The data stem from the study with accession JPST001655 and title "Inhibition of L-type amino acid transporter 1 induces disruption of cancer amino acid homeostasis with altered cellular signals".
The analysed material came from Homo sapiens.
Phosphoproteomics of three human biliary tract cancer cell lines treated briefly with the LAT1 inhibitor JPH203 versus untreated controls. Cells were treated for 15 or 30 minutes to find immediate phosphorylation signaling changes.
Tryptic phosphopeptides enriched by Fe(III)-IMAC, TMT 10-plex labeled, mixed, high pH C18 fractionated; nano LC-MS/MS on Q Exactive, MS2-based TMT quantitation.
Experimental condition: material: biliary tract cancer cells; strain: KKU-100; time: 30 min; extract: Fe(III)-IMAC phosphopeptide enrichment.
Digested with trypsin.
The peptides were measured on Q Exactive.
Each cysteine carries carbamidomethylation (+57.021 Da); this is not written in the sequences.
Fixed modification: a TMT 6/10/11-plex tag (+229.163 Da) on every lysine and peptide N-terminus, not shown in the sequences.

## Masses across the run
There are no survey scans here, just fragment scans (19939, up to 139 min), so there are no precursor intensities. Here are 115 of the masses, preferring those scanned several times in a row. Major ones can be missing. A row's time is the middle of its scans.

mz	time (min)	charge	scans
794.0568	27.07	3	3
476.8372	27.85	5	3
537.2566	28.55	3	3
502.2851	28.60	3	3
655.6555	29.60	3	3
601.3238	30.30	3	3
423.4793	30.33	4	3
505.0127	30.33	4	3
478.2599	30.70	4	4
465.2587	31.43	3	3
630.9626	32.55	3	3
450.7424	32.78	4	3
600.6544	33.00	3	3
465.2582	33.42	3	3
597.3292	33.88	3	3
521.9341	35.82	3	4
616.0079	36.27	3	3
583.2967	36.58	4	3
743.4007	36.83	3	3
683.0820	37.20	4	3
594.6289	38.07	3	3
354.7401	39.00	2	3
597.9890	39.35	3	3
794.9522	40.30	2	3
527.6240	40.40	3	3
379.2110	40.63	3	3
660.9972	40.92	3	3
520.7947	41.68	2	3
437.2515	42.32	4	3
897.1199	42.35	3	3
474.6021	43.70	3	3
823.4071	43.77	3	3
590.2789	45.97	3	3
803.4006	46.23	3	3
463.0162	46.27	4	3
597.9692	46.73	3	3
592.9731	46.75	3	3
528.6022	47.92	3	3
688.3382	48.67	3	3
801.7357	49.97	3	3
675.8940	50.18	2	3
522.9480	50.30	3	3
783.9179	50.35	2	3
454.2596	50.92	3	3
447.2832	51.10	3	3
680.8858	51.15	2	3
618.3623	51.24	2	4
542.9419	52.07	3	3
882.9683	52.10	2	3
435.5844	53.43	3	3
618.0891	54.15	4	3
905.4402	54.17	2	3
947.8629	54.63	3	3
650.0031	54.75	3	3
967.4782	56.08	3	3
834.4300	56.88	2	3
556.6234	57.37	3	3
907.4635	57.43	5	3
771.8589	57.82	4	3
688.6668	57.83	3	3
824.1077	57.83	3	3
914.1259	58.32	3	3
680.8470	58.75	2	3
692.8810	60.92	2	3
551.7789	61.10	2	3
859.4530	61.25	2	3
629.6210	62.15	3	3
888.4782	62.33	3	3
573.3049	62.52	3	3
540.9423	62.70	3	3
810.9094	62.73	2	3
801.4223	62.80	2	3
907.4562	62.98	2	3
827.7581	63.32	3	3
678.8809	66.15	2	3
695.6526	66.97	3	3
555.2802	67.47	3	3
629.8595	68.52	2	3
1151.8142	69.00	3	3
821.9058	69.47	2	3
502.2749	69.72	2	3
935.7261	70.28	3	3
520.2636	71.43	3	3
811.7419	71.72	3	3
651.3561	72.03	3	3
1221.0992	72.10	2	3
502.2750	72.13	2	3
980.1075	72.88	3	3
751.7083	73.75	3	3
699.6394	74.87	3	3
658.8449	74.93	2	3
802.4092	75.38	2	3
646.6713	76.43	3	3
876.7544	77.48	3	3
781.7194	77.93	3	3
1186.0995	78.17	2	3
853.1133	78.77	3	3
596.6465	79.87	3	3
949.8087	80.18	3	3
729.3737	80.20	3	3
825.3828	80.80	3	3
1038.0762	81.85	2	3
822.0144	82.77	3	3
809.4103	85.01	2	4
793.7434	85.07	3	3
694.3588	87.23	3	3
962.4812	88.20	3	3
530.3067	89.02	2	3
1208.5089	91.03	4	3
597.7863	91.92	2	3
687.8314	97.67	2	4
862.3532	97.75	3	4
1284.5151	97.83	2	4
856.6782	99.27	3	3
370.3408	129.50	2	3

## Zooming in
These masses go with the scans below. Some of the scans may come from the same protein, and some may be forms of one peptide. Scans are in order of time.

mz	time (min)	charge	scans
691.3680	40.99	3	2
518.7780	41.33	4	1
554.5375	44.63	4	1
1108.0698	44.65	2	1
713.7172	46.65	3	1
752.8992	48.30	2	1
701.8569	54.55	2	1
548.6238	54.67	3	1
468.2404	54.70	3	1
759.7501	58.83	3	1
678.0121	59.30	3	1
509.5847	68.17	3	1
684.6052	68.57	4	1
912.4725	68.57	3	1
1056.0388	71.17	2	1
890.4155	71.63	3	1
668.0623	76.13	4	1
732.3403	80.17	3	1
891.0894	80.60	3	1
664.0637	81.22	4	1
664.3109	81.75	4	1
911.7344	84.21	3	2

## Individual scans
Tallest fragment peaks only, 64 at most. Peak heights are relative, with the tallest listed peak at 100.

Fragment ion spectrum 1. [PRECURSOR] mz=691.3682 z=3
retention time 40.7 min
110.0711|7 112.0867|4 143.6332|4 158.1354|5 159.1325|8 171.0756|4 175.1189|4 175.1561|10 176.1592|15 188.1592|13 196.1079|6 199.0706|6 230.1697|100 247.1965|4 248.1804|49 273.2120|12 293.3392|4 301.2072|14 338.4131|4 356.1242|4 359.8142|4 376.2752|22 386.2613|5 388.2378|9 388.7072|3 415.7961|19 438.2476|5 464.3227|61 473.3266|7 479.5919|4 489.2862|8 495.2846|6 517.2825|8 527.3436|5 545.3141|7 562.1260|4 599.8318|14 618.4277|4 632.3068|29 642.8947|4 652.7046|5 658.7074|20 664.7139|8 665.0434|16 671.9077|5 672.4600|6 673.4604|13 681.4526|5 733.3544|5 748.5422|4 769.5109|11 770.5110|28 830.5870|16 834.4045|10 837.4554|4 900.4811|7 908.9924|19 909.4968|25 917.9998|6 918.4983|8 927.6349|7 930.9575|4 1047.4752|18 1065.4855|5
Top candidate: ASEDTTSGS(ph)PPKK
Posterior probability: 95%
Source protein: Apoptosis inhibitor 5 (API5, Q9BZZ5)
Fragment assignments: y1 at 376.2752 | y3 at 830.5870 | y3^2 at 415.7961 | y4 at 927.6349 | y4^2 at 464.3227 | b1 at 301.2072 | b2 at 388.2378 | b3 at 517.2825 | b4 at 632.3068 | b5 at 733.3544 | b6 at 834.4045 | y6-H3PO4^2 at 527.3436 | y9-H3PO4^2 at 671.9077 | y12-H3PO4^2 at 837.4554 | b9-H3PO4 at 1047.4752 | a1 at 273.2120 | a3 at 489.2862 | precursor-H3PO4^3 at 658.7074 | whole tag at 230.1697

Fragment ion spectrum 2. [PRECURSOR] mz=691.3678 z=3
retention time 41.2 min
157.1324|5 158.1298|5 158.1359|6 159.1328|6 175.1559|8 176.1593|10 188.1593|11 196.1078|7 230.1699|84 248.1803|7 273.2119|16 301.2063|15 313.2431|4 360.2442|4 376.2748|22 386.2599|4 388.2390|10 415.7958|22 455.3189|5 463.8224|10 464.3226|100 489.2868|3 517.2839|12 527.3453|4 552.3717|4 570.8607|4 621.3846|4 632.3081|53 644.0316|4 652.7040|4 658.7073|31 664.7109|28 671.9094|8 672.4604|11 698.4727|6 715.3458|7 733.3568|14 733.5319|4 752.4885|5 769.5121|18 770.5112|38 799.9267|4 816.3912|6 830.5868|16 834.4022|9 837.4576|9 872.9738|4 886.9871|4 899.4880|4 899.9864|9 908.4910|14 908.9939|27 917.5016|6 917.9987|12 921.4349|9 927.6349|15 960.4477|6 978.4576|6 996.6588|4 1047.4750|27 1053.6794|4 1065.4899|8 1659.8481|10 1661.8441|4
The same precursor as scan 1. The peaks in common include scan 1's b4, b5, b6, y1, y3, y3^2, y4 and y4^2.
Top candidate: ASEDTTSGS(ph)PPKK
Posterior probability: 99%
Source protein: Apoptosis inhibitor 5 (API5, Q9BZZ5)
Fragment assignments: y1 at 376.2748 | y2 at 733.5319 | y3 at 830.5868 | y3^2 at 415.7958 | y4 at 927.6349 | y4^2 at 464.3226 | b1 at 301.2063 | b2 at 388.2390 | b3 at 517.2839 | b4 at 632.3081 | b5 at 733.3568 | b6 at 834.4022 | b7 at 921.4349 | b8 at 978.4576 | y5-H3PO4 at 996.6588 | y6-H3PO4 at 1053.6794 | y6-H3PO4^2 at 527.3453 | y7-H3PO4^2 at 570.8607 | y8-H3PO4^2 at 621.3846 | y9-H3PO4^2 at 671.9094 | y12-H3PO4^2 at 837.4576 | b5-H2O at 715.3458 | b6-H2O at 816.3912 | b8-H2O at 960.4477 | b9-H3PO4 at 1047.4750 | b12-H3PO4^2 at 799.9267 | a1 at 273.2119 | a2 at 360.2442 | a3 at 489.2868 | precursor-H3PO4^3 at 658.7073 | int(PK) at 455.3189 | int(PPK) at 552.3717 | whole tag at 230.1699

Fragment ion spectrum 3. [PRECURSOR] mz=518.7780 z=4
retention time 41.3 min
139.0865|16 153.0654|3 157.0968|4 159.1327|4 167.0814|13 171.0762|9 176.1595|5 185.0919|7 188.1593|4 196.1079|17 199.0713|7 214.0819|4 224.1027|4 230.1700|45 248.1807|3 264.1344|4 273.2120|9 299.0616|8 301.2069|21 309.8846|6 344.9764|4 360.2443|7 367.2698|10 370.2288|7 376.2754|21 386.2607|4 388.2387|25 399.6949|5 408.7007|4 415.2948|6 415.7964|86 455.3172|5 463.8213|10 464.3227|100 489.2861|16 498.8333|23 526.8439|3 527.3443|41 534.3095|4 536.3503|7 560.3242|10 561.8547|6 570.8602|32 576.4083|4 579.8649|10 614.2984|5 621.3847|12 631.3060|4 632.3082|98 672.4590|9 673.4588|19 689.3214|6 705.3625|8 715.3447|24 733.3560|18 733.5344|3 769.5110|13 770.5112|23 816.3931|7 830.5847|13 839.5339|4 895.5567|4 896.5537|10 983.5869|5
The same neutral mass as scan 1, in a different charge state. Shared peaks include that scan's b1, b2, b4, b5, y1, y3, y3^2 and y4^2.
Top candidate: ASEDTTSGS(ph)PPKK
Posterior probability: 95%
Source protein: Apoptosis inhibitor 5 (API5, Q9BZZ5)
Fragment assignments: y1 at 376.2754 | y2 at 733.5344 | y2^2 at 367.2698 | y3 at 830.5847 | y3^2 at 415.7964 | y4^2 at 464.3227 | y4^3 at 309.8846 | b1 at 301.2069 | b2 at 388.2387 | b4 at 632.3082 | b5 at 733.3560 | y5-H3PO4^2 at 498.8333 | y6-H3PO4^2 at 527.3443 | y7-H3PO4^2 at 570.8602 | y8-H3PO4^2 at 621.3847 | b2-H2O at 370.2288 | b4-H2O at 614.2984 | b5-H2O at 715.3447 | b6-H2O at 816.3931 | a1 at 273.2120 | a2 at 360.2443 | a3 at 489.2861 | a5 at 705.3625 | int(PK) at 455.3172 | whole tag at 230.1700

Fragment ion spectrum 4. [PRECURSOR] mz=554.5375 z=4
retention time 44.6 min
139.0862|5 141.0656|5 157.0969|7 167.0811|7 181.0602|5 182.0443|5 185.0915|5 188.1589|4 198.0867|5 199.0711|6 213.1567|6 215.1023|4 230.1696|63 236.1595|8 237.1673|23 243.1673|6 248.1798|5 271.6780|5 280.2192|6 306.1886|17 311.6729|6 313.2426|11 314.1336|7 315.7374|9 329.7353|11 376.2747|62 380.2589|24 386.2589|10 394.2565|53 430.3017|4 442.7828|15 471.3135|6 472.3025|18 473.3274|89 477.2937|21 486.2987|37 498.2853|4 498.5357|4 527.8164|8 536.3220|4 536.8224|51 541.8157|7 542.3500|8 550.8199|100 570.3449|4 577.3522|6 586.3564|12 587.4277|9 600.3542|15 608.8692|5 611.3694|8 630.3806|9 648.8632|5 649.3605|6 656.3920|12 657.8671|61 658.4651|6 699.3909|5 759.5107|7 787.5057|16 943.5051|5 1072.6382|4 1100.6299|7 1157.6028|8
Top candidate: KAEPSEVDM(ox)NS(ph)PK
Posterior probability: 99%
Source protein: Nucleolar RNA helicase 2 (DDX21, Q9NR30)
Fragment assignments: y1 at 376.2747 | y2 at 473.3274 | y2^2 at 237.1673 | b1 at 587.4277 | b2 at 658.4651 | b2^2 at 329.7353 | b3 at 787.5057 | b3^2 at 394.2565 | b4^2 at 442.7828 | b5^2 at 486.2987 | b6 at 1100.6299 | b6^2 at 550.8199 | b7^2 at 600.3542 | b8^2 at 657.8671 | y3-H3PO4 at 542.3500 | y3-H3PO4^2 at 271.6780 | y4-H3PO4 at 656.3920 | b5-H2O^2 at 477.2937 | b6-H2O^2 at 541.8157 | b8-H2O^2 at 648.8632 | b8-NH3^2 at 649.3605 | a3 at 759.5107 | a6 at 1072.6382 | int(PS-CO) at 157.0969 | int(PS-H2O) at 167.0811 | int(PS) at 185.0915 | int(VD) at 215.1023 | int(EPS) at 314.1336 | whole tag at 230.1696

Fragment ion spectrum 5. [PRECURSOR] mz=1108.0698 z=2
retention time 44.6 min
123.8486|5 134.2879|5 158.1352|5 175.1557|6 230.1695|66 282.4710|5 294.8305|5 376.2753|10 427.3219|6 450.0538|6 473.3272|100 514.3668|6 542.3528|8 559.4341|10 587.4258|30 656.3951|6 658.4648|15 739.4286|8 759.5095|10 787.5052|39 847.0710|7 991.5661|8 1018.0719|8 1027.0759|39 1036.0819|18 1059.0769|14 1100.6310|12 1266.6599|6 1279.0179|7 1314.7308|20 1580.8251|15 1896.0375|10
The same neutral mass as scan 4, in a different charge state and at about the same time. The peaks in common include scan 4's b1, b2, b3, b6, y1 and y2.
Top candidate: KAEPSEVDM(ox)NS(ph)PK
Posterior probability: 99%
Source protein: Nucleolar RNA helicase 2 (DDX21, Q9NR30)
Fragment assignments: y1 at 376.2753 | y2 at 473.3272 | b1 at 587.4258 | b2 at 658.4648 | b3 at 787.5052 | b6 at 1100.6310 | b8 at 1314.7308 | y3-H3PO4 at 542.3528 | y4-H3PO4 at 656.3951 | a1 at 559.4341 | a3 at 759.5095 | precursor-H3PO4^2 at 1059.0769 | whole tag at 230.1695

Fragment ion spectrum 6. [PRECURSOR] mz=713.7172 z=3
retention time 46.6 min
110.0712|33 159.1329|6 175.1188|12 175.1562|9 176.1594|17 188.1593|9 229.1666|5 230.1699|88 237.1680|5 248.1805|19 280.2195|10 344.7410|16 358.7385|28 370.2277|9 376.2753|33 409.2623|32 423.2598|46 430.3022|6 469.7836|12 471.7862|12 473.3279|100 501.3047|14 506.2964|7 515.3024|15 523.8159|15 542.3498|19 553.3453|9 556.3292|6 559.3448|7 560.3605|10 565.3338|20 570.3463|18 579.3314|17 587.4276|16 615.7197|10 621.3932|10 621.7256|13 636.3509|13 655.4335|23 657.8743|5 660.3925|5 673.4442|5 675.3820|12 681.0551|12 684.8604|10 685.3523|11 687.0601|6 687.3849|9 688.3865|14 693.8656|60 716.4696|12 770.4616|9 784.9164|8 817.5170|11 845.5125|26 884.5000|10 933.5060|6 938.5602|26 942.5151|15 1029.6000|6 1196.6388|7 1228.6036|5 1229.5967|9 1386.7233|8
Top candidate: KEEPSQNDIS(ph)PK
Posterior probability: 99%
Source protein: Nucleolar RNA helicase 2 (DDX21, Q9NR30)
Fragment assignments: y1 at 376.2753 | y2 at 473.3279 | y2^2 at 237.1680 | b1 at 587.4276 | b2 at 716.4696 | b2^2 at 358.7385 | b3 at 845.5125 | b3^2 at 423.2598 | b4^2 at 471.7862 | b5 at 1029.6000 | b5^2 at 515.3024 | b6^2 at 579.3314 | b7^2 at 636.3509 | b8 at 1386.7233 | b8^2 at 693.8656 | y3-H3PO4 at 542.3498 | y4-H3PO4 at 655.4335 | y5-H3PO4 at 770.4616 | y6-H3PO4 at 884.5000 | y9-H3PO4 at 1196.6388 | b5-H2O^2 at 506.2964 | b8-H2O^2 at 684.8604 | b8-NH3^2 at 685.3523 | b10-H3PO4^2 at 784.9164 | a3 at 817.5170 | precursor-H3PO4^3 at 681.0551 | whole tag at 230.1699

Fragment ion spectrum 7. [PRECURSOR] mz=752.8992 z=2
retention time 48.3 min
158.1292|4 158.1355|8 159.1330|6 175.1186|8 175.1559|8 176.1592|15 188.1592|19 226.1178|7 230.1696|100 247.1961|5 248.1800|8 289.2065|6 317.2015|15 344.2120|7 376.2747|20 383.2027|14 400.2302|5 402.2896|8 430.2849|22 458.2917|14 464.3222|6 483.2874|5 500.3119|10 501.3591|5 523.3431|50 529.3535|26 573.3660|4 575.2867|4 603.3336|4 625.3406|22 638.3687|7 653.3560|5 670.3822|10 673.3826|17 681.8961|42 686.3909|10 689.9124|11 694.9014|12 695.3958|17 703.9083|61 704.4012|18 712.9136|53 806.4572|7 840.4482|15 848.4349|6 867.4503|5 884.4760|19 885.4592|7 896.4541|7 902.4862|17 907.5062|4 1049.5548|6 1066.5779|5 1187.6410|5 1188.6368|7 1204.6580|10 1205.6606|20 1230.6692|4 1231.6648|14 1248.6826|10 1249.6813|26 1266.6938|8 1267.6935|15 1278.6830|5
Top candidate: NRTS(ph)VDFK
Posterior probability: 80%
Other contenders: NRT(ph)SVDFK, probability 15%
Source protein: Cytosolic purine 5'-nucleotidase (NT5C2, P49902)
Fragment assignments for the leading candidate: y1 at 376.2747 | y2 at 523.3431 | y3 at 638.3687 | b1 at 344.2120 | b2 at 500.3119 | y5-H3PO4 at 806.4572 | y6-H3PO4 at 907.5062 | b2-NH3 at 483.2874 | b4-H3PO4 at 670.3822 | b6-H3PO4 at 884.4760 | a3 at 573.3660 | precursor-H3PO4^2 at 703.9083 | whole tag at 230.1696

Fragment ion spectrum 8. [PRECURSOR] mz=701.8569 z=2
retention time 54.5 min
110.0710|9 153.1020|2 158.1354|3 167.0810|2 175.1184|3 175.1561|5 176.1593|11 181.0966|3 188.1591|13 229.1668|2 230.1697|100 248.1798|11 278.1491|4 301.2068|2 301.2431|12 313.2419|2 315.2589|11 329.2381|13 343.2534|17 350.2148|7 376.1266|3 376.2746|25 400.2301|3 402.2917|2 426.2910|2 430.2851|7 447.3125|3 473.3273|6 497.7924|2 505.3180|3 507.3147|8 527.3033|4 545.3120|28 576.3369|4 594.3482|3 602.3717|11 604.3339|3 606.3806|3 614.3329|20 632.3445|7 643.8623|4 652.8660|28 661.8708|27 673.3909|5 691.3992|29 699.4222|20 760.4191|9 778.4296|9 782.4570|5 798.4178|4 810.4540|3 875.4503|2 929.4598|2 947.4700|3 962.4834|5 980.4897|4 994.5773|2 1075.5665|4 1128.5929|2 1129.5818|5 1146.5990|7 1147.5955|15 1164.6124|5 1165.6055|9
Top candidate: LSDS(ph)PSMK
Posterior probability: 95%
Source protein: Polymerase delta-interacting protein 3 (POLDIP3, Q9BY77)
Fragment assignments: y1 at 376.2746 | y2 at 507.3147 | y3 at 594.3482 | y4 at 691.3992 | b1 at 343.2534 | b2 at 430.2851 | b3 at 545.3120 | y3-H2O at 576.3369 | y4-H2O at 673.3909 | y5-H3PO4 at 760.4191 | y6-H3PO4 at 875.4503 | y7-H3PO4 at 962.4834 | b3-H2O at 527.3033 | b4-H3PO4 at 614.3329 | b6-H3PO4 at 798.4178 | b7-H3PO4 at 929.4598 | a1 at 315.2589 | a2 at 402.2917 | precursor-H3PO4^2 at 652.8660 | whole tag at 230.1697

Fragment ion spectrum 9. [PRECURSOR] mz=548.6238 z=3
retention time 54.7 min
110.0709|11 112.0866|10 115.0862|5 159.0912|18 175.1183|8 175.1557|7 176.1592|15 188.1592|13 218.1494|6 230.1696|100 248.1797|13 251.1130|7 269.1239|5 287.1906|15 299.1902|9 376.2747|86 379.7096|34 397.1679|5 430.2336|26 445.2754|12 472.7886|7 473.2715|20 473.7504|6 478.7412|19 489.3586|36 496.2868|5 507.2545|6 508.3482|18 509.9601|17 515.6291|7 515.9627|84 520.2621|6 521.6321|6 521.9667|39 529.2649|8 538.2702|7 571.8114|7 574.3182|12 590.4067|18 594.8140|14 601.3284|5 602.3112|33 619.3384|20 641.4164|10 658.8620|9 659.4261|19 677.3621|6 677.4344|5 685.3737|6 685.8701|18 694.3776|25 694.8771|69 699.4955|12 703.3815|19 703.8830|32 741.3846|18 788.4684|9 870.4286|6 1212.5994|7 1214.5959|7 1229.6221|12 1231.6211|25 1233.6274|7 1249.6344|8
Top candidate: GWERES(ph)TIK
Posterior probability: 99%
Source protein: Metalloreductase STEAP3 (STEAP3, Q658P3)
Fragment assignments: y1 at 376.2747 | y2 at 489.3586 | y3 at 590.4067 | b1 at 287.1906 | b2 at 473.2715 | b3 at 602.3112 | b4^2 at 379.7096 | y4-H3PO4 at 659.4261 | y5-H3PO4 at 788.4684 | y6-H3PO4^2 at 472.7886 | b4-NH3 at 741.3846 | b5-NH3 at 870.4286 | b6-H3PO4^2 at 478.7412 | b7-H3PO4^2 at 529.2649 | a2 at 445.2754 | a3 at 574.3182 | precursor-H3PO4^3 at 515.9627 | Imm-R-NH3 at 112.0866 | Imm-W at 159.0912 | whole tag at 230.1696

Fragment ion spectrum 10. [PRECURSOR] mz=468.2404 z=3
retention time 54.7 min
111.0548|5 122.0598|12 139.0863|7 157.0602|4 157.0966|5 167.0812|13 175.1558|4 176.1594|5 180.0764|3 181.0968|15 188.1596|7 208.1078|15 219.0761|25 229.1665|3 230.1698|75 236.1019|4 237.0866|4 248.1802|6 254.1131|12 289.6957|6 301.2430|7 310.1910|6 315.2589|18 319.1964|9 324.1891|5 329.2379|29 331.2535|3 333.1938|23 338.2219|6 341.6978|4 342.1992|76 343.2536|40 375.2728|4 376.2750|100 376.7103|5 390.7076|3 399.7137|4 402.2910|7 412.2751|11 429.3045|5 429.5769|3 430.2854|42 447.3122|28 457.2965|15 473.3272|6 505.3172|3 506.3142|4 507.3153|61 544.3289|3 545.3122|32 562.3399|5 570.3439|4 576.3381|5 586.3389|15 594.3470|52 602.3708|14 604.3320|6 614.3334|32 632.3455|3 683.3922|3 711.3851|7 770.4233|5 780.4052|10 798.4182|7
The same neutral mass as scan 8, in a different charge state and at about the same time. Shared peaks include that scan's b1, b2, b3, y1, y2 and y3.
Top candidate: LSDS(ph)PSMK
Posterior probability: 90%
Other contenders: LSDSPS(ph)MK, probability 5%
Source protein: Polymerase delta-interacting protein 3 (POLDIP3, Q9BY77)
Fragment assignments for the leading candidate: y1 at 376.2750 | y2 at 507.3153 | y3 at 594.3470 | b1 at 343.2536 | b2 at 430.2854 | b3 at 545.3122 | y3-H2O at 576.3381 | b2-H2O at 412.2751 | b4-H3PO4 at 614.3334 | b5-H3PO4 at 711.3851 | b6-H3PO4 at 798.4182 | a1 at 315.2589 | a2 at 402.2910 | whole tag at 230.1698

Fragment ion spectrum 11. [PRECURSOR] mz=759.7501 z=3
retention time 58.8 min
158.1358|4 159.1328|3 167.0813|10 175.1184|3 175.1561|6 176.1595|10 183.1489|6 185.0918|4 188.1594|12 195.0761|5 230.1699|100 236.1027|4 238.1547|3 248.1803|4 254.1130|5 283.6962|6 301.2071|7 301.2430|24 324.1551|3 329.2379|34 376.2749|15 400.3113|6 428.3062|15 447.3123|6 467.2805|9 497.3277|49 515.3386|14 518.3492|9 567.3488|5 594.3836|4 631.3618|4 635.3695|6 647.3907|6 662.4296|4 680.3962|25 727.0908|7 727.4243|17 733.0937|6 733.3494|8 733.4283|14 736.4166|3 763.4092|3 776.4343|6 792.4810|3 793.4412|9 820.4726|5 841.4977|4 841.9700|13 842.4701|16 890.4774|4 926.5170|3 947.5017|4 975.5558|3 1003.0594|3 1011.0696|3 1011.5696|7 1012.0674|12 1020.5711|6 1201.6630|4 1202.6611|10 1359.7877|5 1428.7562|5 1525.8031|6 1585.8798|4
Top candidate: VVS(ph)PPEPEKEEAAK
Posterior probability: 99%
Source protein: Cell cycle and apoptosis regulator protein 2 (CCAR2, Q8N163)
Fragment assignments: y1 at 376.2749 | y2 at 447.3123 | y3 at 518.3492 | y4 at 647.3907 | y5 at 776.4343 | y6^2 at 567.3488 | y8 at 1359.7877 | y8^2 at 680.3962 | y10 at 1585.8798 | y10^2 at 793.4412 | y11^2 at 841.9700 | b1 at 329.2379 | b2 at 428.3062 | b3-H3PO4 at 497.3277 | b4-H3PO4 at 594.3836 | b6-H3PO4 at 820.4726 | a1 at 301.2430 | a2 at 400.3113 | precursor-H3PO4^3 at 727.0908 | int(PPE) at 324.1551 | whole tag at 230.1699 | precursor-H3PO4^3 isotope at 727.4243 | y11^2 isotope at 842.4701

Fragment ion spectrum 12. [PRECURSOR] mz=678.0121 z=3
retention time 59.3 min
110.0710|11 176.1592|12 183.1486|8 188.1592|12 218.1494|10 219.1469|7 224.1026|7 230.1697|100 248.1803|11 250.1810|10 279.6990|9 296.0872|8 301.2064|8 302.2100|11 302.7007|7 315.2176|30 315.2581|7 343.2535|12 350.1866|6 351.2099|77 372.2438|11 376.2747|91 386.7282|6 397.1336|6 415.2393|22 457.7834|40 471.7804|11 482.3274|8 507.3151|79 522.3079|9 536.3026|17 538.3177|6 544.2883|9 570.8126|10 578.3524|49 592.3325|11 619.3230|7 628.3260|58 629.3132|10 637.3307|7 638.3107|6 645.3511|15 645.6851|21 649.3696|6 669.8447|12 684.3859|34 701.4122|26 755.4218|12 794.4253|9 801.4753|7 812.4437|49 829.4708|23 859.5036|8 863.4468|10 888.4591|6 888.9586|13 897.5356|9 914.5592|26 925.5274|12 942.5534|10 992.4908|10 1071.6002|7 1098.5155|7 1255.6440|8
Top candidate: LRSDAGLES(ph)DTAMK
Posterior probability: 99%
Source protein: Nucleolar RNA helicase 2 (DDX21, Q9NR30)
Fragment assignments: y1 at 376.2747 | y2 at 507.3151 | y3 at 578.3524 | y5 at 794.4253 | b1 at 343.2535 | b2^2 at 250.1810 | b4 at 701.4122 | b4^2 at 351.2099 | b5^2 at 386.7282 | b6 at 829.4708 | b6^2 at 415.2393 | b7 at 942.5534 | b7^2 at 471.7804 | b8 at 1071.6002 | b8^2 at 536.3026 | y6-H3PO4 at 863.4468 | y7-H3PO4 at 992.4908 | b2-NH3 at 482.3274 | b4-NH3 at 684.3859 | b5-NH3 at 755.4218 | b6-NH3 at 812.4437 | b7-NH3 at 925.5274 | b9-H3PO4^2 at 570.8126 | b10-H3PO4 at 1255.6440 | b10-H3PO4^2 at 628.3260 | a1 at 315.2581 | a6 at 801.4753 | a7 at 914.5592 | precursor-H3PO4^3 at 645.3511 | whole tag at 230.1697 | precursor-H3PO4^3 isotope at 645.6851

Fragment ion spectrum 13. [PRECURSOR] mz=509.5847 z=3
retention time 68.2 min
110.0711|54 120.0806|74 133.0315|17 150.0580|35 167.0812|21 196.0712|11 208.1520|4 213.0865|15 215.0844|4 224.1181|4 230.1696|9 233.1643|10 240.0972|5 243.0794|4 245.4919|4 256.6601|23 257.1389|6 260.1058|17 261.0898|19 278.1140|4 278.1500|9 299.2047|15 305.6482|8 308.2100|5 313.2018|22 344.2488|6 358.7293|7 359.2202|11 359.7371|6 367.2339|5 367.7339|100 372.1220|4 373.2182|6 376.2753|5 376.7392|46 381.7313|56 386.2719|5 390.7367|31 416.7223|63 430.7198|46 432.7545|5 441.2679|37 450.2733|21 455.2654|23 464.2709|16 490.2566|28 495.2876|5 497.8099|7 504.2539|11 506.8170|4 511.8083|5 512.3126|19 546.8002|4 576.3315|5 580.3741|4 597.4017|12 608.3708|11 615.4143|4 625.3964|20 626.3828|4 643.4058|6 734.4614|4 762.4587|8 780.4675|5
Top candidate: RGS(ph)LHFIEQM
Posterior probability: 99%
Source protein: Adhesion G-protein coupled receptor G2 (ADGRG2, Q8IZP9)
Fragment assignments: y1 at 150.0580 | y2 at 278.1140 | b1 at 386.2719 | b3^2 at 305.6482 | b5^2 at 430.7198 | b6^2 at 504.2539 | y2-H2O at 260.1058 | y2-NH3 at 261.0898 | b3-H3PO4 at 512.3126 | b3-H3PO4^2 at 256.6601 | b4-H3PO4 at 625.3964 | b4-H3PO4^2 at 313.2018 | b5-H3PO4 at 762.4587 | b5-H3PO4^2 at 381.7313 | b6-H3PO4^2 at 455.2654 | b7-H3PO4^2 at 511.8083 | b8-H3PO4^2 at 576.3315 | Imm-H at 110.0711 | Imm-F at 120.0806 | whole tag at 230.1696

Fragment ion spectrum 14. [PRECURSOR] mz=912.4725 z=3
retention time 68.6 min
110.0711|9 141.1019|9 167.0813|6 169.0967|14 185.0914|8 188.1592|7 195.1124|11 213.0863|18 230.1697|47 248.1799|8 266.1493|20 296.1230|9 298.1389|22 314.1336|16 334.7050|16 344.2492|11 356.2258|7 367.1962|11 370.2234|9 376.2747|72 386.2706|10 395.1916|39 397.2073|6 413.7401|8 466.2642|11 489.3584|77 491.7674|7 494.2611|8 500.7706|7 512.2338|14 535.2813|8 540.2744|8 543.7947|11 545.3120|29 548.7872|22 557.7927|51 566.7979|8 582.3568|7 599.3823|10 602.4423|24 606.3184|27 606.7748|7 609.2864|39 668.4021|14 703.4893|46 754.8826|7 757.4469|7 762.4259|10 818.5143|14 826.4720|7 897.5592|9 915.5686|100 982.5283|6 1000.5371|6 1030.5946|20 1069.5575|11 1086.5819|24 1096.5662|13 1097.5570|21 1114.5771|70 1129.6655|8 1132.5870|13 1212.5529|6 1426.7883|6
Top candidate: RVNS(ph)ASSSNPPAEVDPDTILK
Posterior probability: 95%
Source protein: Polymerase delta-interacting protein 3 (POLDIP3, Q9BY77)
Fragment assignments: y1 at 376.2747 | y2 at 489.3584 | y3 at 602.4423 | y4 at 703.4893 | y5 at 818.5143 | y6 at 915.5686 | y7 at 1030.5946 | y8 at 1129.6655 | y11 at 1426.7883 | y12^2 at 762.4259 | b1 at 386.2706 | b3 at 599.3823 | b9 at 1212.5529 | b9^2 at 606.7748 | y6-H2O at 897.5592 | b3-NH3 at 582.3568 | b4-H3PO4 at 668.4021 | b4-H3PO4^2 at 334.7050 | b5-H3PO4^2 at 370.2234 | b6-H3PO4 at 826.4720 | b6-H3PO4^2 at 413.7401 | b8-H3PO4 at 1000.5371 | b8-H3PO4^2 at 500.7706 | b9-H3PO4 at 1114.5771 | b9-H3PO4^2 at 557.7927 | b10-H3PO4^2 at 606.3184 | b13-H3PO4^2 at 754.8826 | int(PA-CO) at 141.1019 | int(PA) at 169.0967 | int(DP-CO) at 185.0914 | int(PP) at 195.1124 | int(DP) at 213.0863 | int(PPA) at 266.1493 | int(PDT-H2O) at 296.1230 | int(PAE) at 298.1389 | int(PDT) at 314.1336 | int(PPAE) at 395.1916 | int(PAEV) at 397.2073 | int(PPAEV) at 494.2611 | int(PAEVD) at 512.2338 | int(PPAEVD) at 609.2864 | whole tag at 230.1697

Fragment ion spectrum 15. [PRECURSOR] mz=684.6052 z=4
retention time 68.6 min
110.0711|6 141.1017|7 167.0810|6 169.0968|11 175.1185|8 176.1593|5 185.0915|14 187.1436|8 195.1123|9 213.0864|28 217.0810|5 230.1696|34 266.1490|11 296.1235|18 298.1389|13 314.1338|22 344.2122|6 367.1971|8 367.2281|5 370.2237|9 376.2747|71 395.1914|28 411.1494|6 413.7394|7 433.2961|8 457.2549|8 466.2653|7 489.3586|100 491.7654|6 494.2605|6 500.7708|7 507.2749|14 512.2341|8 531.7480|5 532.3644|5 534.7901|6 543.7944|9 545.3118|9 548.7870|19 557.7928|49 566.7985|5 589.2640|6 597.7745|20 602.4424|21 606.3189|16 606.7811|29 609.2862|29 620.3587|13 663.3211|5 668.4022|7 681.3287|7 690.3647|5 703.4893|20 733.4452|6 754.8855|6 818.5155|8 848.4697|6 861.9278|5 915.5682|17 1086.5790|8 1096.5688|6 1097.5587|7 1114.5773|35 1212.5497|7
Same neutral mass as scan 14, in a different charge state and at about the same time. Recurring here: that scan's b9, b9^2, y1, y2, y3, y4, y5 and y6.
Top candidate: RVNS(ph)ASSSNPPAEVDPDTILK
Posterior probability: 85%
Other contenders: RVNSAS(ph)SSNPPAEVDPDTILK, probability 15%
Source protein: Polymerase delta-interacting protein 3 (POLDIP3, Q9BY77)
Fragment assignments for the leading candidate: y1 at 376.2747 | y2 at 489.3586 | y3 at 602.4424 | y4 at 703.4893 | y5 at 818.5155 | y6 at 915.5682 | b9 at 1212.5497 | b9^2 at 606.7811 | b4-H3PO4 at 668.4022 | b5-H3PO4^2 at 370.2237 | b6-H3PO4^2 at 413.7394 | b7-H3PO4^2 at 457.2549 | b8-H3PO4^2 at 500.7708 | b9-H3PO4 at 1114.5773 | b9-H3PO4^2 at 557.7928 | b9-H2O^2 at 597.7745 | b10-H3PO4^2 at 606.3189 | b12-H3PO4^2 at 690.3647 | b13-H3PO4^2 at 754.8855 | b15-H3PO4^2 at 861.9278 | int(PA-CO) at 141.1017 | int(PA) at 169.0968 | int(DP-CO) at 185.0915 | int(PP) at 195.1123 | int(DP) at 213.0864 | int(DT) at 217.0810 | int(PPA) at 266.1490 | int(PDT-H2O) at 296.1235 | int(PAE) at 298.1389 | int(PDT) at 314.1338 | int(PPAE) at 395.1914 | int(PPAEV) at 494.2605 | int(PAEVD) at 512.2341 | int(PPAEVD) at 609.2862 | whole tag at 230.1696

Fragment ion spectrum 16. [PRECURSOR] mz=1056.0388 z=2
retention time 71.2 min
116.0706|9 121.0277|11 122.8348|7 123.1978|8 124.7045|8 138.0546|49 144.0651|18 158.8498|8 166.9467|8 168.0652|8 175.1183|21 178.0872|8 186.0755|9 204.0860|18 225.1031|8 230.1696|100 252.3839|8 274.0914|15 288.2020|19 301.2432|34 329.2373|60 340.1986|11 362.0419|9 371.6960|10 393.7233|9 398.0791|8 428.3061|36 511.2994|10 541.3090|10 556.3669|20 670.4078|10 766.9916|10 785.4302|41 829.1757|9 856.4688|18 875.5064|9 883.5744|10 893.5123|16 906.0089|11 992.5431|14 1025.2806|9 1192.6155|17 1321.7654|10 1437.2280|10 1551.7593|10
Top candidate: VVQNDAYTAPALPSS(ph)IR
Posterior probability: 65%
Other contenders: VVQNDAYTAPALPS(ph)SIR, probability 30%
Source protein: Polymerase delta-interacting protein 3 (POLDIP3, Q9BY77)
Fragment assignments for the leading candidate: y1 at 175.1183 | y2 at 288.2020 | b1 at 329.2373 | b2 at 428.3061 | b3 at 556.3669 | b4 at 670.4078 | b5 at 785.4302 | b6 at 856.4688 | y5-H3PO4 at 541.3090 | y9-H3PO4 at 893.5123 | a1 at 301.2432 | whole tag at 230.1696

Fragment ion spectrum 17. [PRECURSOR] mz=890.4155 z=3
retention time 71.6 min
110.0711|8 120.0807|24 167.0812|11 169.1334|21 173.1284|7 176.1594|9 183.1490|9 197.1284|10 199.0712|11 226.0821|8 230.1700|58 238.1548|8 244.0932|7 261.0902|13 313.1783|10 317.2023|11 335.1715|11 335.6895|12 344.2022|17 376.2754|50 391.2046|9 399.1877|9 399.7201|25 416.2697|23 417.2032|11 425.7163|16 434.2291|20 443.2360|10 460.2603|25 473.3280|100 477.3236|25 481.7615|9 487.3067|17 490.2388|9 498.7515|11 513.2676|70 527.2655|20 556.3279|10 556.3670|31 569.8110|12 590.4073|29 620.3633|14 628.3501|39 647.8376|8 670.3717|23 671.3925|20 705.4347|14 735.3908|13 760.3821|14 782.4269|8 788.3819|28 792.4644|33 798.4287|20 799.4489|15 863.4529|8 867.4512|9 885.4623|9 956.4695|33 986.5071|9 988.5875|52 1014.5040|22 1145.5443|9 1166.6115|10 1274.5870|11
Top candidate: SVAS(ph)NQSEMEFSSLQDM(ox)PK
Posterior probability: 99%
Source protein: Cell cycle and apoptosis regulator protein 2 (CCAR2, Q8N163)
Fragment assignments: y1 at 376.2754 | y2 at 473.3280 | y3 at 620.3633 | y4 at 735.3908 | y5 at 863.4529 | b1 at 317.2023 | b2 at 416.2697 | b3 at 487.3067 | y3-CH4SO at 556.3670 | y4-CH4SO at 671.3925 | y5-CH4SO at 799.4489 | b4-H3PO4 at 556.3279 | b5-H3PO4 at 670.3717 | b6-H3PO4 at 798.4287 | b7-H3PO4 at 885.4623 | b8-H3PO4 at 1014.5040 | b9-H3PO4 at 1145.5443 | b10-H3PO4 at 1274.5870 | Imm-F at 120.0807 | whole tag at 230.1700

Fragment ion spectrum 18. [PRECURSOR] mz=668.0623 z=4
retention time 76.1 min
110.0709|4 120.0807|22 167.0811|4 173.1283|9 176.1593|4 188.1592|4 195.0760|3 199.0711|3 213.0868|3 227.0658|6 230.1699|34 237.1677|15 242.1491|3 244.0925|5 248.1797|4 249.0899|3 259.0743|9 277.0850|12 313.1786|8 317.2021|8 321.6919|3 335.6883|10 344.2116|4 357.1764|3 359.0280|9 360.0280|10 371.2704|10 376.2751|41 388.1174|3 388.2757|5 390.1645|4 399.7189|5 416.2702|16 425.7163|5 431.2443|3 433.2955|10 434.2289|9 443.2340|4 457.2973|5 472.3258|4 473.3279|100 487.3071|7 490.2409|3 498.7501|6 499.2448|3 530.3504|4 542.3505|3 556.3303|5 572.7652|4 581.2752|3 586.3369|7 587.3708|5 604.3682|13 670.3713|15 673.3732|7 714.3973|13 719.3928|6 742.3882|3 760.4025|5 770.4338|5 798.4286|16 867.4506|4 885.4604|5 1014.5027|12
Same neutral mass as scan 17, at another charge, but 4 min later. A modification may sit on another residue here, which would move the fragments between the two sites. The peaks in common include scan 17's b1, b2, b3, y1 and y2.
Top candidate: SVAS(ph)NQSEM(ox)EFSSLQDMPK
Posterior probability: 99%
Source protein: Cell cycle and apoptosis regulator protein 2 (CCAR2, Q8N163)
Fragment assignments: y1 at 376.2751 | y2 at 473.3279 | y2^2 at 237.1677 | y3 at 604.3682 | y4 at 719.3928 | b1 at 317.2021 | b2 at 416.2702 | b3 at 487.3071 | b4-H3PO4 at 556.3303 | b5-H3PO4 at 670.3713 | b6-H3PO4 at 798.4286 | b7-H3PO4 at 885.4604 | b8-H3PO4 at 1014.5027 | a2 at 388.2757 | int(LQ) at 242.1491 | int(QD) at 244.0925 | int(EM(ox)-CO) at 249.0899 | int(EM(ox)-H2O) at 259.0743 | int(EM(ox)) at 277.0850 | int(LQD) at 357.1764 | Imm-F at 120.0807 | whole tag at 230.1699

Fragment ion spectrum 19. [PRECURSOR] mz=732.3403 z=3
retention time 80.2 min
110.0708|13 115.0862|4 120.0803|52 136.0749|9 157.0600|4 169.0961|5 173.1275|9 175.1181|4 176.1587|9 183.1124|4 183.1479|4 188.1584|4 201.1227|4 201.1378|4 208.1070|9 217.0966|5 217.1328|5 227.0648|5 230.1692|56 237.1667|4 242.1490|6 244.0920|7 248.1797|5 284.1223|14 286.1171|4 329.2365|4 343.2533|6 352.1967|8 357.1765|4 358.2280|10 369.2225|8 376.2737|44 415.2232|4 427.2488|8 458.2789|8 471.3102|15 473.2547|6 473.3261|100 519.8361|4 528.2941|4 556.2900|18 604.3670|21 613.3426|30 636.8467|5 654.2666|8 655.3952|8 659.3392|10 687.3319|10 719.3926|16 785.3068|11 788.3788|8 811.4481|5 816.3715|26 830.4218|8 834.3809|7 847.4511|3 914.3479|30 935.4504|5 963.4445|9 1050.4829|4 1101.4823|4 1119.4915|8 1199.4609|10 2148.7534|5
Relative to scan 18, the neutral mass is about 474.22 Da lighter. Recurring here: that scan's y1, y2, y2^2, y3 and y4.
Top candidate: QS(ph)EMEFSSLQDMPK
Posterior probability: 99%
Source protein: Cell cycle and apoptosis regulator protein 2 (CCAR2, Q8N163)
Fragment assignments: y1 at 376.2737 | y2 at 473.3261 | y2^2 at 237.1667 | y3 at 604.3670 | y4 at 719.3926 | y5 at 847.4511 | b1 at 358.2280 | b3 at 654.2666 | b4 at 785.3068 | b5 at 914.3479 | y5-NH3 at 830.4218 | y5-H2O^2 at 415.2232 | b2-H3PO4 at 427.2488 | b3-H3PO4 at 556.2900 | b4-H3PO4 at 687.3319 | b5-H3PO4 at 816.3715 | b6-H3PO4 at 963.4445 | int(SL-CO) at 173.1275 | int(SL-H2O) at 183.1124 | int(SL) at 201.1227 | int(LQ) at 242.1490 | int(QD) at 244.0920 | int(LQD) at 357.1765 | Imm-F at 120.0803 | whole tag at 230.1692

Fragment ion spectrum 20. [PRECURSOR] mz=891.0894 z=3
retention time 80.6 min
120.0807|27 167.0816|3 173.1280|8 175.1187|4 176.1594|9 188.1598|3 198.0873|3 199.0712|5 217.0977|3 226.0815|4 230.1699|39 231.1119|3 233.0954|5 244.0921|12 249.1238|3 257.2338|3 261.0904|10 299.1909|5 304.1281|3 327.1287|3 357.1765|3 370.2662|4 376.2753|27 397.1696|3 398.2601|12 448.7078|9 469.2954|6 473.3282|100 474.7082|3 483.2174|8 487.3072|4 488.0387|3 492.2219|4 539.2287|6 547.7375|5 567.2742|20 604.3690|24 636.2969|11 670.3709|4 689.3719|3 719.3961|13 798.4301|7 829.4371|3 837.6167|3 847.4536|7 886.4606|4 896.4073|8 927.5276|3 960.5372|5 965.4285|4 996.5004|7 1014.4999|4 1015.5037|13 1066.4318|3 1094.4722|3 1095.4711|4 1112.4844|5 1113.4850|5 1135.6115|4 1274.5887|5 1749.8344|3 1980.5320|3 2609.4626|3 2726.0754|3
Top candidate: S(ph)VASNQSEM(ox)EFSSLQDMPK picked at isotope +2
Posterior probability: 99%
Source protein: Cell cycle and apoptosis regulator protein 2 (CCAR2, Q8N163)
Fragment assignments: y1 at 376.2753 | y2 at 473.3282 | y3 at 604.3690 | y4 at 719.3961 | y5 at 847.4536 | y6 at 960.5372 | b1 at 397.1696 | b3 at 567.2742 | b6 at 896.4073 | b8 at 1112.4844 | y5-H2O at 829.4371 | b2-H3PO4 at 398.2601 | b3-H3PO4 at 469.2954 | b4-H2O at 636.2969 | b5-H3PO4 at 670.3709 | b6-H3PO4 at 798.4301 | b7-H2O at 965.4285 | b8-H3PO4 at 1014.4999 | b8-H2O at 1094.4722 | int(QD) at 244.0921 | int(LQD) at 357.1765 | Imm-F at 120.0807 | whole tag at 230.1699 | b8-H3PO4 isotope at 1015.5037 | b8-H2O isotope at 1095.4711 | b8 isotope at 1113.4850

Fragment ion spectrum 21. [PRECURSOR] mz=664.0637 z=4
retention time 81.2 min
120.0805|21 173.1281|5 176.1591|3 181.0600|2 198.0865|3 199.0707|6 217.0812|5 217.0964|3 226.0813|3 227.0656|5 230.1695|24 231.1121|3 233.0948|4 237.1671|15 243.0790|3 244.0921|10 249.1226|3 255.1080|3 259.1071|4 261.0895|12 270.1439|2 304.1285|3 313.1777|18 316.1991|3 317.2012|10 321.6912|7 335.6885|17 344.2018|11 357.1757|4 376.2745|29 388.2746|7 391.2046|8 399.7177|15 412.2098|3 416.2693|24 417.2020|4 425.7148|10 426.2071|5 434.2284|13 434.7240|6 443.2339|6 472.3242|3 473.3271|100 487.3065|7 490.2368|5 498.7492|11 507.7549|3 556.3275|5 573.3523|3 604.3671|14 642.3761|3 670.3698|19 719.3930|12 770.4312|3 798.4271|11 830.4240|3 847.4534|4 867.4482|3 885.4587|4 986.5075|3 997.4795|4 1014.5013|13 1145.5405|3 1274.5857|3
Relative to scan 18, this peptide measures about 15.99 Da lighter. The peaks in common include scan 18's b1, b2, b3, y1, y2, y2^2, y3 and y4.
Top candidate: SVAS(ph)NQSEMEFSSLQDMPK
Posterior probability: 99%
Source protein: Cell cycle and apoptosis regulator protein 2 (CCAR2, Q8N163)
Fragment assignments: y1 at 376.2745 | y2 at 473.3271 | y2^2 at 237.1671 | y3 at 604.3671 | y4 at 719.3930 | y5 at 847.4534 | b1 at 317.2012 | b2 at 416.2693 | b3 at 487.3065 | y5-NH3 at 830.4240 | b4-H3PO4 at 556.3275 | b5-H3PO4 at 670.3698 | b6-H3PO4 at 798.4271 | b7-H3PO4 at 885.4587 | b8-H3PO4 at 1014.5013 | b9-H3PO4 at 1145.5405 | b10-H3PO4 at 1274.5857 | a2 at 388.2746 | int(SE-H2O) at 199.0707 | int(SE) at 217.0812 | int(EM-CO) at 233.0948 | int(EM-H2O) at 243.0790 | int(QD) at 244.0921 | int(EM) at 261.0895 | int(LQD) at 357.1757 | Imm-F at 120.0805 | whole tag at 230.1695

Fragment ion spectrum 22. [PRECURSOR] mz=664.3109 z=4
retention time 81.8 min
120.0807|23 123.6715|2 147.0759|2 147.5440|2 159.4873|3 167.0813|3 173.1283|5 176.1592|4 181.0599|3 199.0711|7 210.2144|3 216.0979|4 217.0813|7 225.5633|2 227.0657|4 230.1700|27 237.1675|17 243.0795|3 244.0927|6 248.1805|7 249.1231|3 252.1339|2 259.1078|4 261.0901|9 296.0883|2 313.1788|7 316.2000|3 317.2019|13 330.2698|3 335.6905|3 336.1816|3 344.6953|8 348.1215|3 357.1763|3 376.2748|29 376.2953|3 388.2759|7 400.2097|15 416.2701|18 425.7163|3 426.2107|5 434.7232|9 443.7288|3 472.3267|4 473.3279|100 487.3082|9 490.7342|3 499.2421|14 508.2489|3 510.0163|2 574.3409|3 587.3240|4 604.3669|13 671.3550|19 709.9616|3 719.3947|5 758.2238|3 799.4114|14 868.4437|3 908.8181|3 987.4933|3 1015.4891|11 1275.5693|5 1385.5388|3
Compared with scan 21, this peptide measures about 0.99 Da heavier. Recurring here: that scan's b1, b2, b3, y1, y2, y2^2, y3 and y4.
Top candidate: SVASN(deam)QS(ph)EMEFSSLQDMPK
Posterior probability: 70%
Other contenders: SVASNQ(deam)S(ph)EMEFSSLQDMPK, probability 20%
Source protein: Cell cycle and apoptosis regulator protein 2 (CCAR2, Q8N163)
Fragment assignments for the leading candidate: y1 at 376.2748 | y2 at 473.3279 | y2^2 at 237.1675 | y3 at 604.3669 | y4 at 719.3947 | b1 at 317.2019 | b2 at 416.2701 | b3 at 487.3082 | b4 at 574.3409 | b5-H2O at 671.3550 | b6-H2O at 799.4114 | b8-H3PO4 at 1015.4891 | b10-H3PO4 at 1275.5693 | a2 at 388.2759 | int(N(deam)Q-CO) at 216.0979 | int(EM-H2O) at 243.0795 | int(N(deam)Q) at 244.0927 | int(EM) at 261.0901 | int(LQD) at 357.1763 | Imm-F at 120.0807 | whole tag at 230.1700

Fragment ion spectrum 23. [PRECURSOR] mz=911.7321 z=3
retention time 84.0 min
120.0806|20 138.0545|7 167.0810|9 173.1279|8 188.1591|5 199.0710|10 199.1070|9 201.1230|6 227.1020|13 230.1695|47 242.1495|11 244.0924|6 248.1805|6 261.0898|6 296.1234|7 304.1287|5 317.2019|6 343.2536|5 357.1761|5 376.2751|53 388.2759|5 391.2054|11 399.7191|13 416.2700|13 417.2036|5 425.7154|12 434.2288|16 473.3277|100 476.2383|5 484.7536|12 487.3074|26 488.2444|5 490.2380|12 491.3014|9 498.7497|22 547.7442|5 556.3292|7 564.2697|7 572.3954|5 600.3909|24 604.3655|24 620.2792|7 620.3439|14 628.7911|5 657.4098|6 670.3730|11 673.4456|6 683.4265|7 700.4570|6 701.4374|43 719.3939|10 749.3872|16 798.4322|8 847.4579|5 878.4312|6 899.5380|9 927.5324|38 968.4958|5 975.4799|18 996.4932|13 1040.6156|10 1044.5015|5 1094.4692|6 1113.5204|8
Against scan 21, the neutral mass is about 79.95 Da heavier. Recurring here: scan 21's b1, b2, b3, y1, y2, y3, y4 and y5.
Top candidate: SVAS(ph)NQS(ph)EMEFSSLQDMPK
Posterior probability: 85%
Source protein: Cell cycle and apoptosis regulator protein 2 (CCAR2, Q8N163)
Fragment assignments: y1 at 376.2751 | y2 at 473.3277 | y3 at 604.3655 | y4 at 719.3939 | y5 at 847.4579 | b1 at 317.2019 | b2 at 416.2700 | b3 at 487.3074 | b4-H3PO4 at 556.3292 | b5-H3PO4 at 670.3730 | b6-H3PO4 at 798.4322 | b8-H3PO4 at 1094.4692 | a2 at 388.2759 | int(LQD) at 357.1761 | Imm-F at 120.0806 | whole tag at 230.1695

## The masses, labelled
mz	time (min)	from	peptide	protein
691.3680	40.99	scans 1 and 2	ASEDTTSGS(ph)PPKK	API5
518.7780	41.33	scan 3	ASEDTTSGS(ph)PPKK	API5
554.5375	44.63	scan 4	KAEPSEVDM(ox)NS(ph)PK	DDX21
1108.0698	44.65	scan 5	KAEPSEVDM(ox)NS(ph)PK	DDX21
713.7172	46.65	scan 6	KEEPSQNDIS(ph)PK	DDX21
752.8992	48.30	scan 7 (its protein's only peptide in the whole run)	NRTS(ph)VDFK (site uncertain)	NT5C2 (rests on one peptide)
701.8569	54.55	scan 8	LSDS(ph)PSMK	POLDIP3
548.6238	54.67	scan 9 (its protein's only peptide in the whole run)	GWERES(ph)TIK	STEAP3 (rests on one peptide)
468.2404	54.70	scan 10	LSDS(ph)PSMK (site uncertain)	POLDIP3
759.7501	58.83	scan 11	VVS(ph)PPEPEKEEAAK	CCAR2
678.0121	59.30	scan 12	LRSDAGLES(ph)DTAMK	DDX21
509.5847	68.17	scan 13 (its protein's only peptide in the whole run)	RGS(ph)LHFIEQM	ADGRG2 (rests on one peptide)
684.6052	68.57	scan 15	RVNS(ph)ASSSNPPAEVDPDTILK (site uncertain)	POLDIP3
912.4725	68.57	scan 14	RVNS(ph)ASSSNPPAEVDPDTILK	POLDIP3
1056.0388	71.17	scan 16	VVQNDAYTAPALPSS(ph)IR (site uncertain)	POLDIP3
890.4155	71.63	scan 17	SVAS(ph)NQSEMEFSSLQDM(ox)PK	CCAR2
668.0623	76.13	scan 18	SVAS(ph)NQSEM(ox)EFSSLQDMPK	CCAR2
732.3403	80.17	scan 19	QS(ph)EMEFSSLQDMPK	CCAR2
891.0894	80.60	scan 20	S(ph)VASNQSEM(ox)EFSSLQDMPK picked at isotope +2	CCAR2
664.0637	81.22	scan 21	SVAS(ph)NQSEMEFSSLQDMPK	CCAR2
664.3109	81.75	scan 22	SVASN(deam)QS(ph)EMEFSSLQDMPK (uncertain)	CCAR2
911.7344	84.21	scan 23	SVAS(ph)NQS(ph)EMEFSSLQDMPK	CCAR2

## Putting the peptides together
- Scans 4, 5, 6 and 12: 3 peptides of Nucleolar RNA helicase 2 (DDX21, Q9NR30). These scans cover residues 5-18, 61-73 and 80-91 of its 783 residues.
- Scans 8, 10, 14, 15 and 16: 3 peptides of Polymerase delta-interacting protein 3 (POLDIP3, Q9BY77). These scans cover residues 230-246, 365-372 and 380-400 of its 421 residues.
- Scans 11, 17, 18, 19, 20, 21, 22 and 23: 3 peptides of Cell cycle and apoptosis regulator protein 2 (CCAR2, Q8N163). These scans cover residues 567-580 and 675-693 of its 923 residues.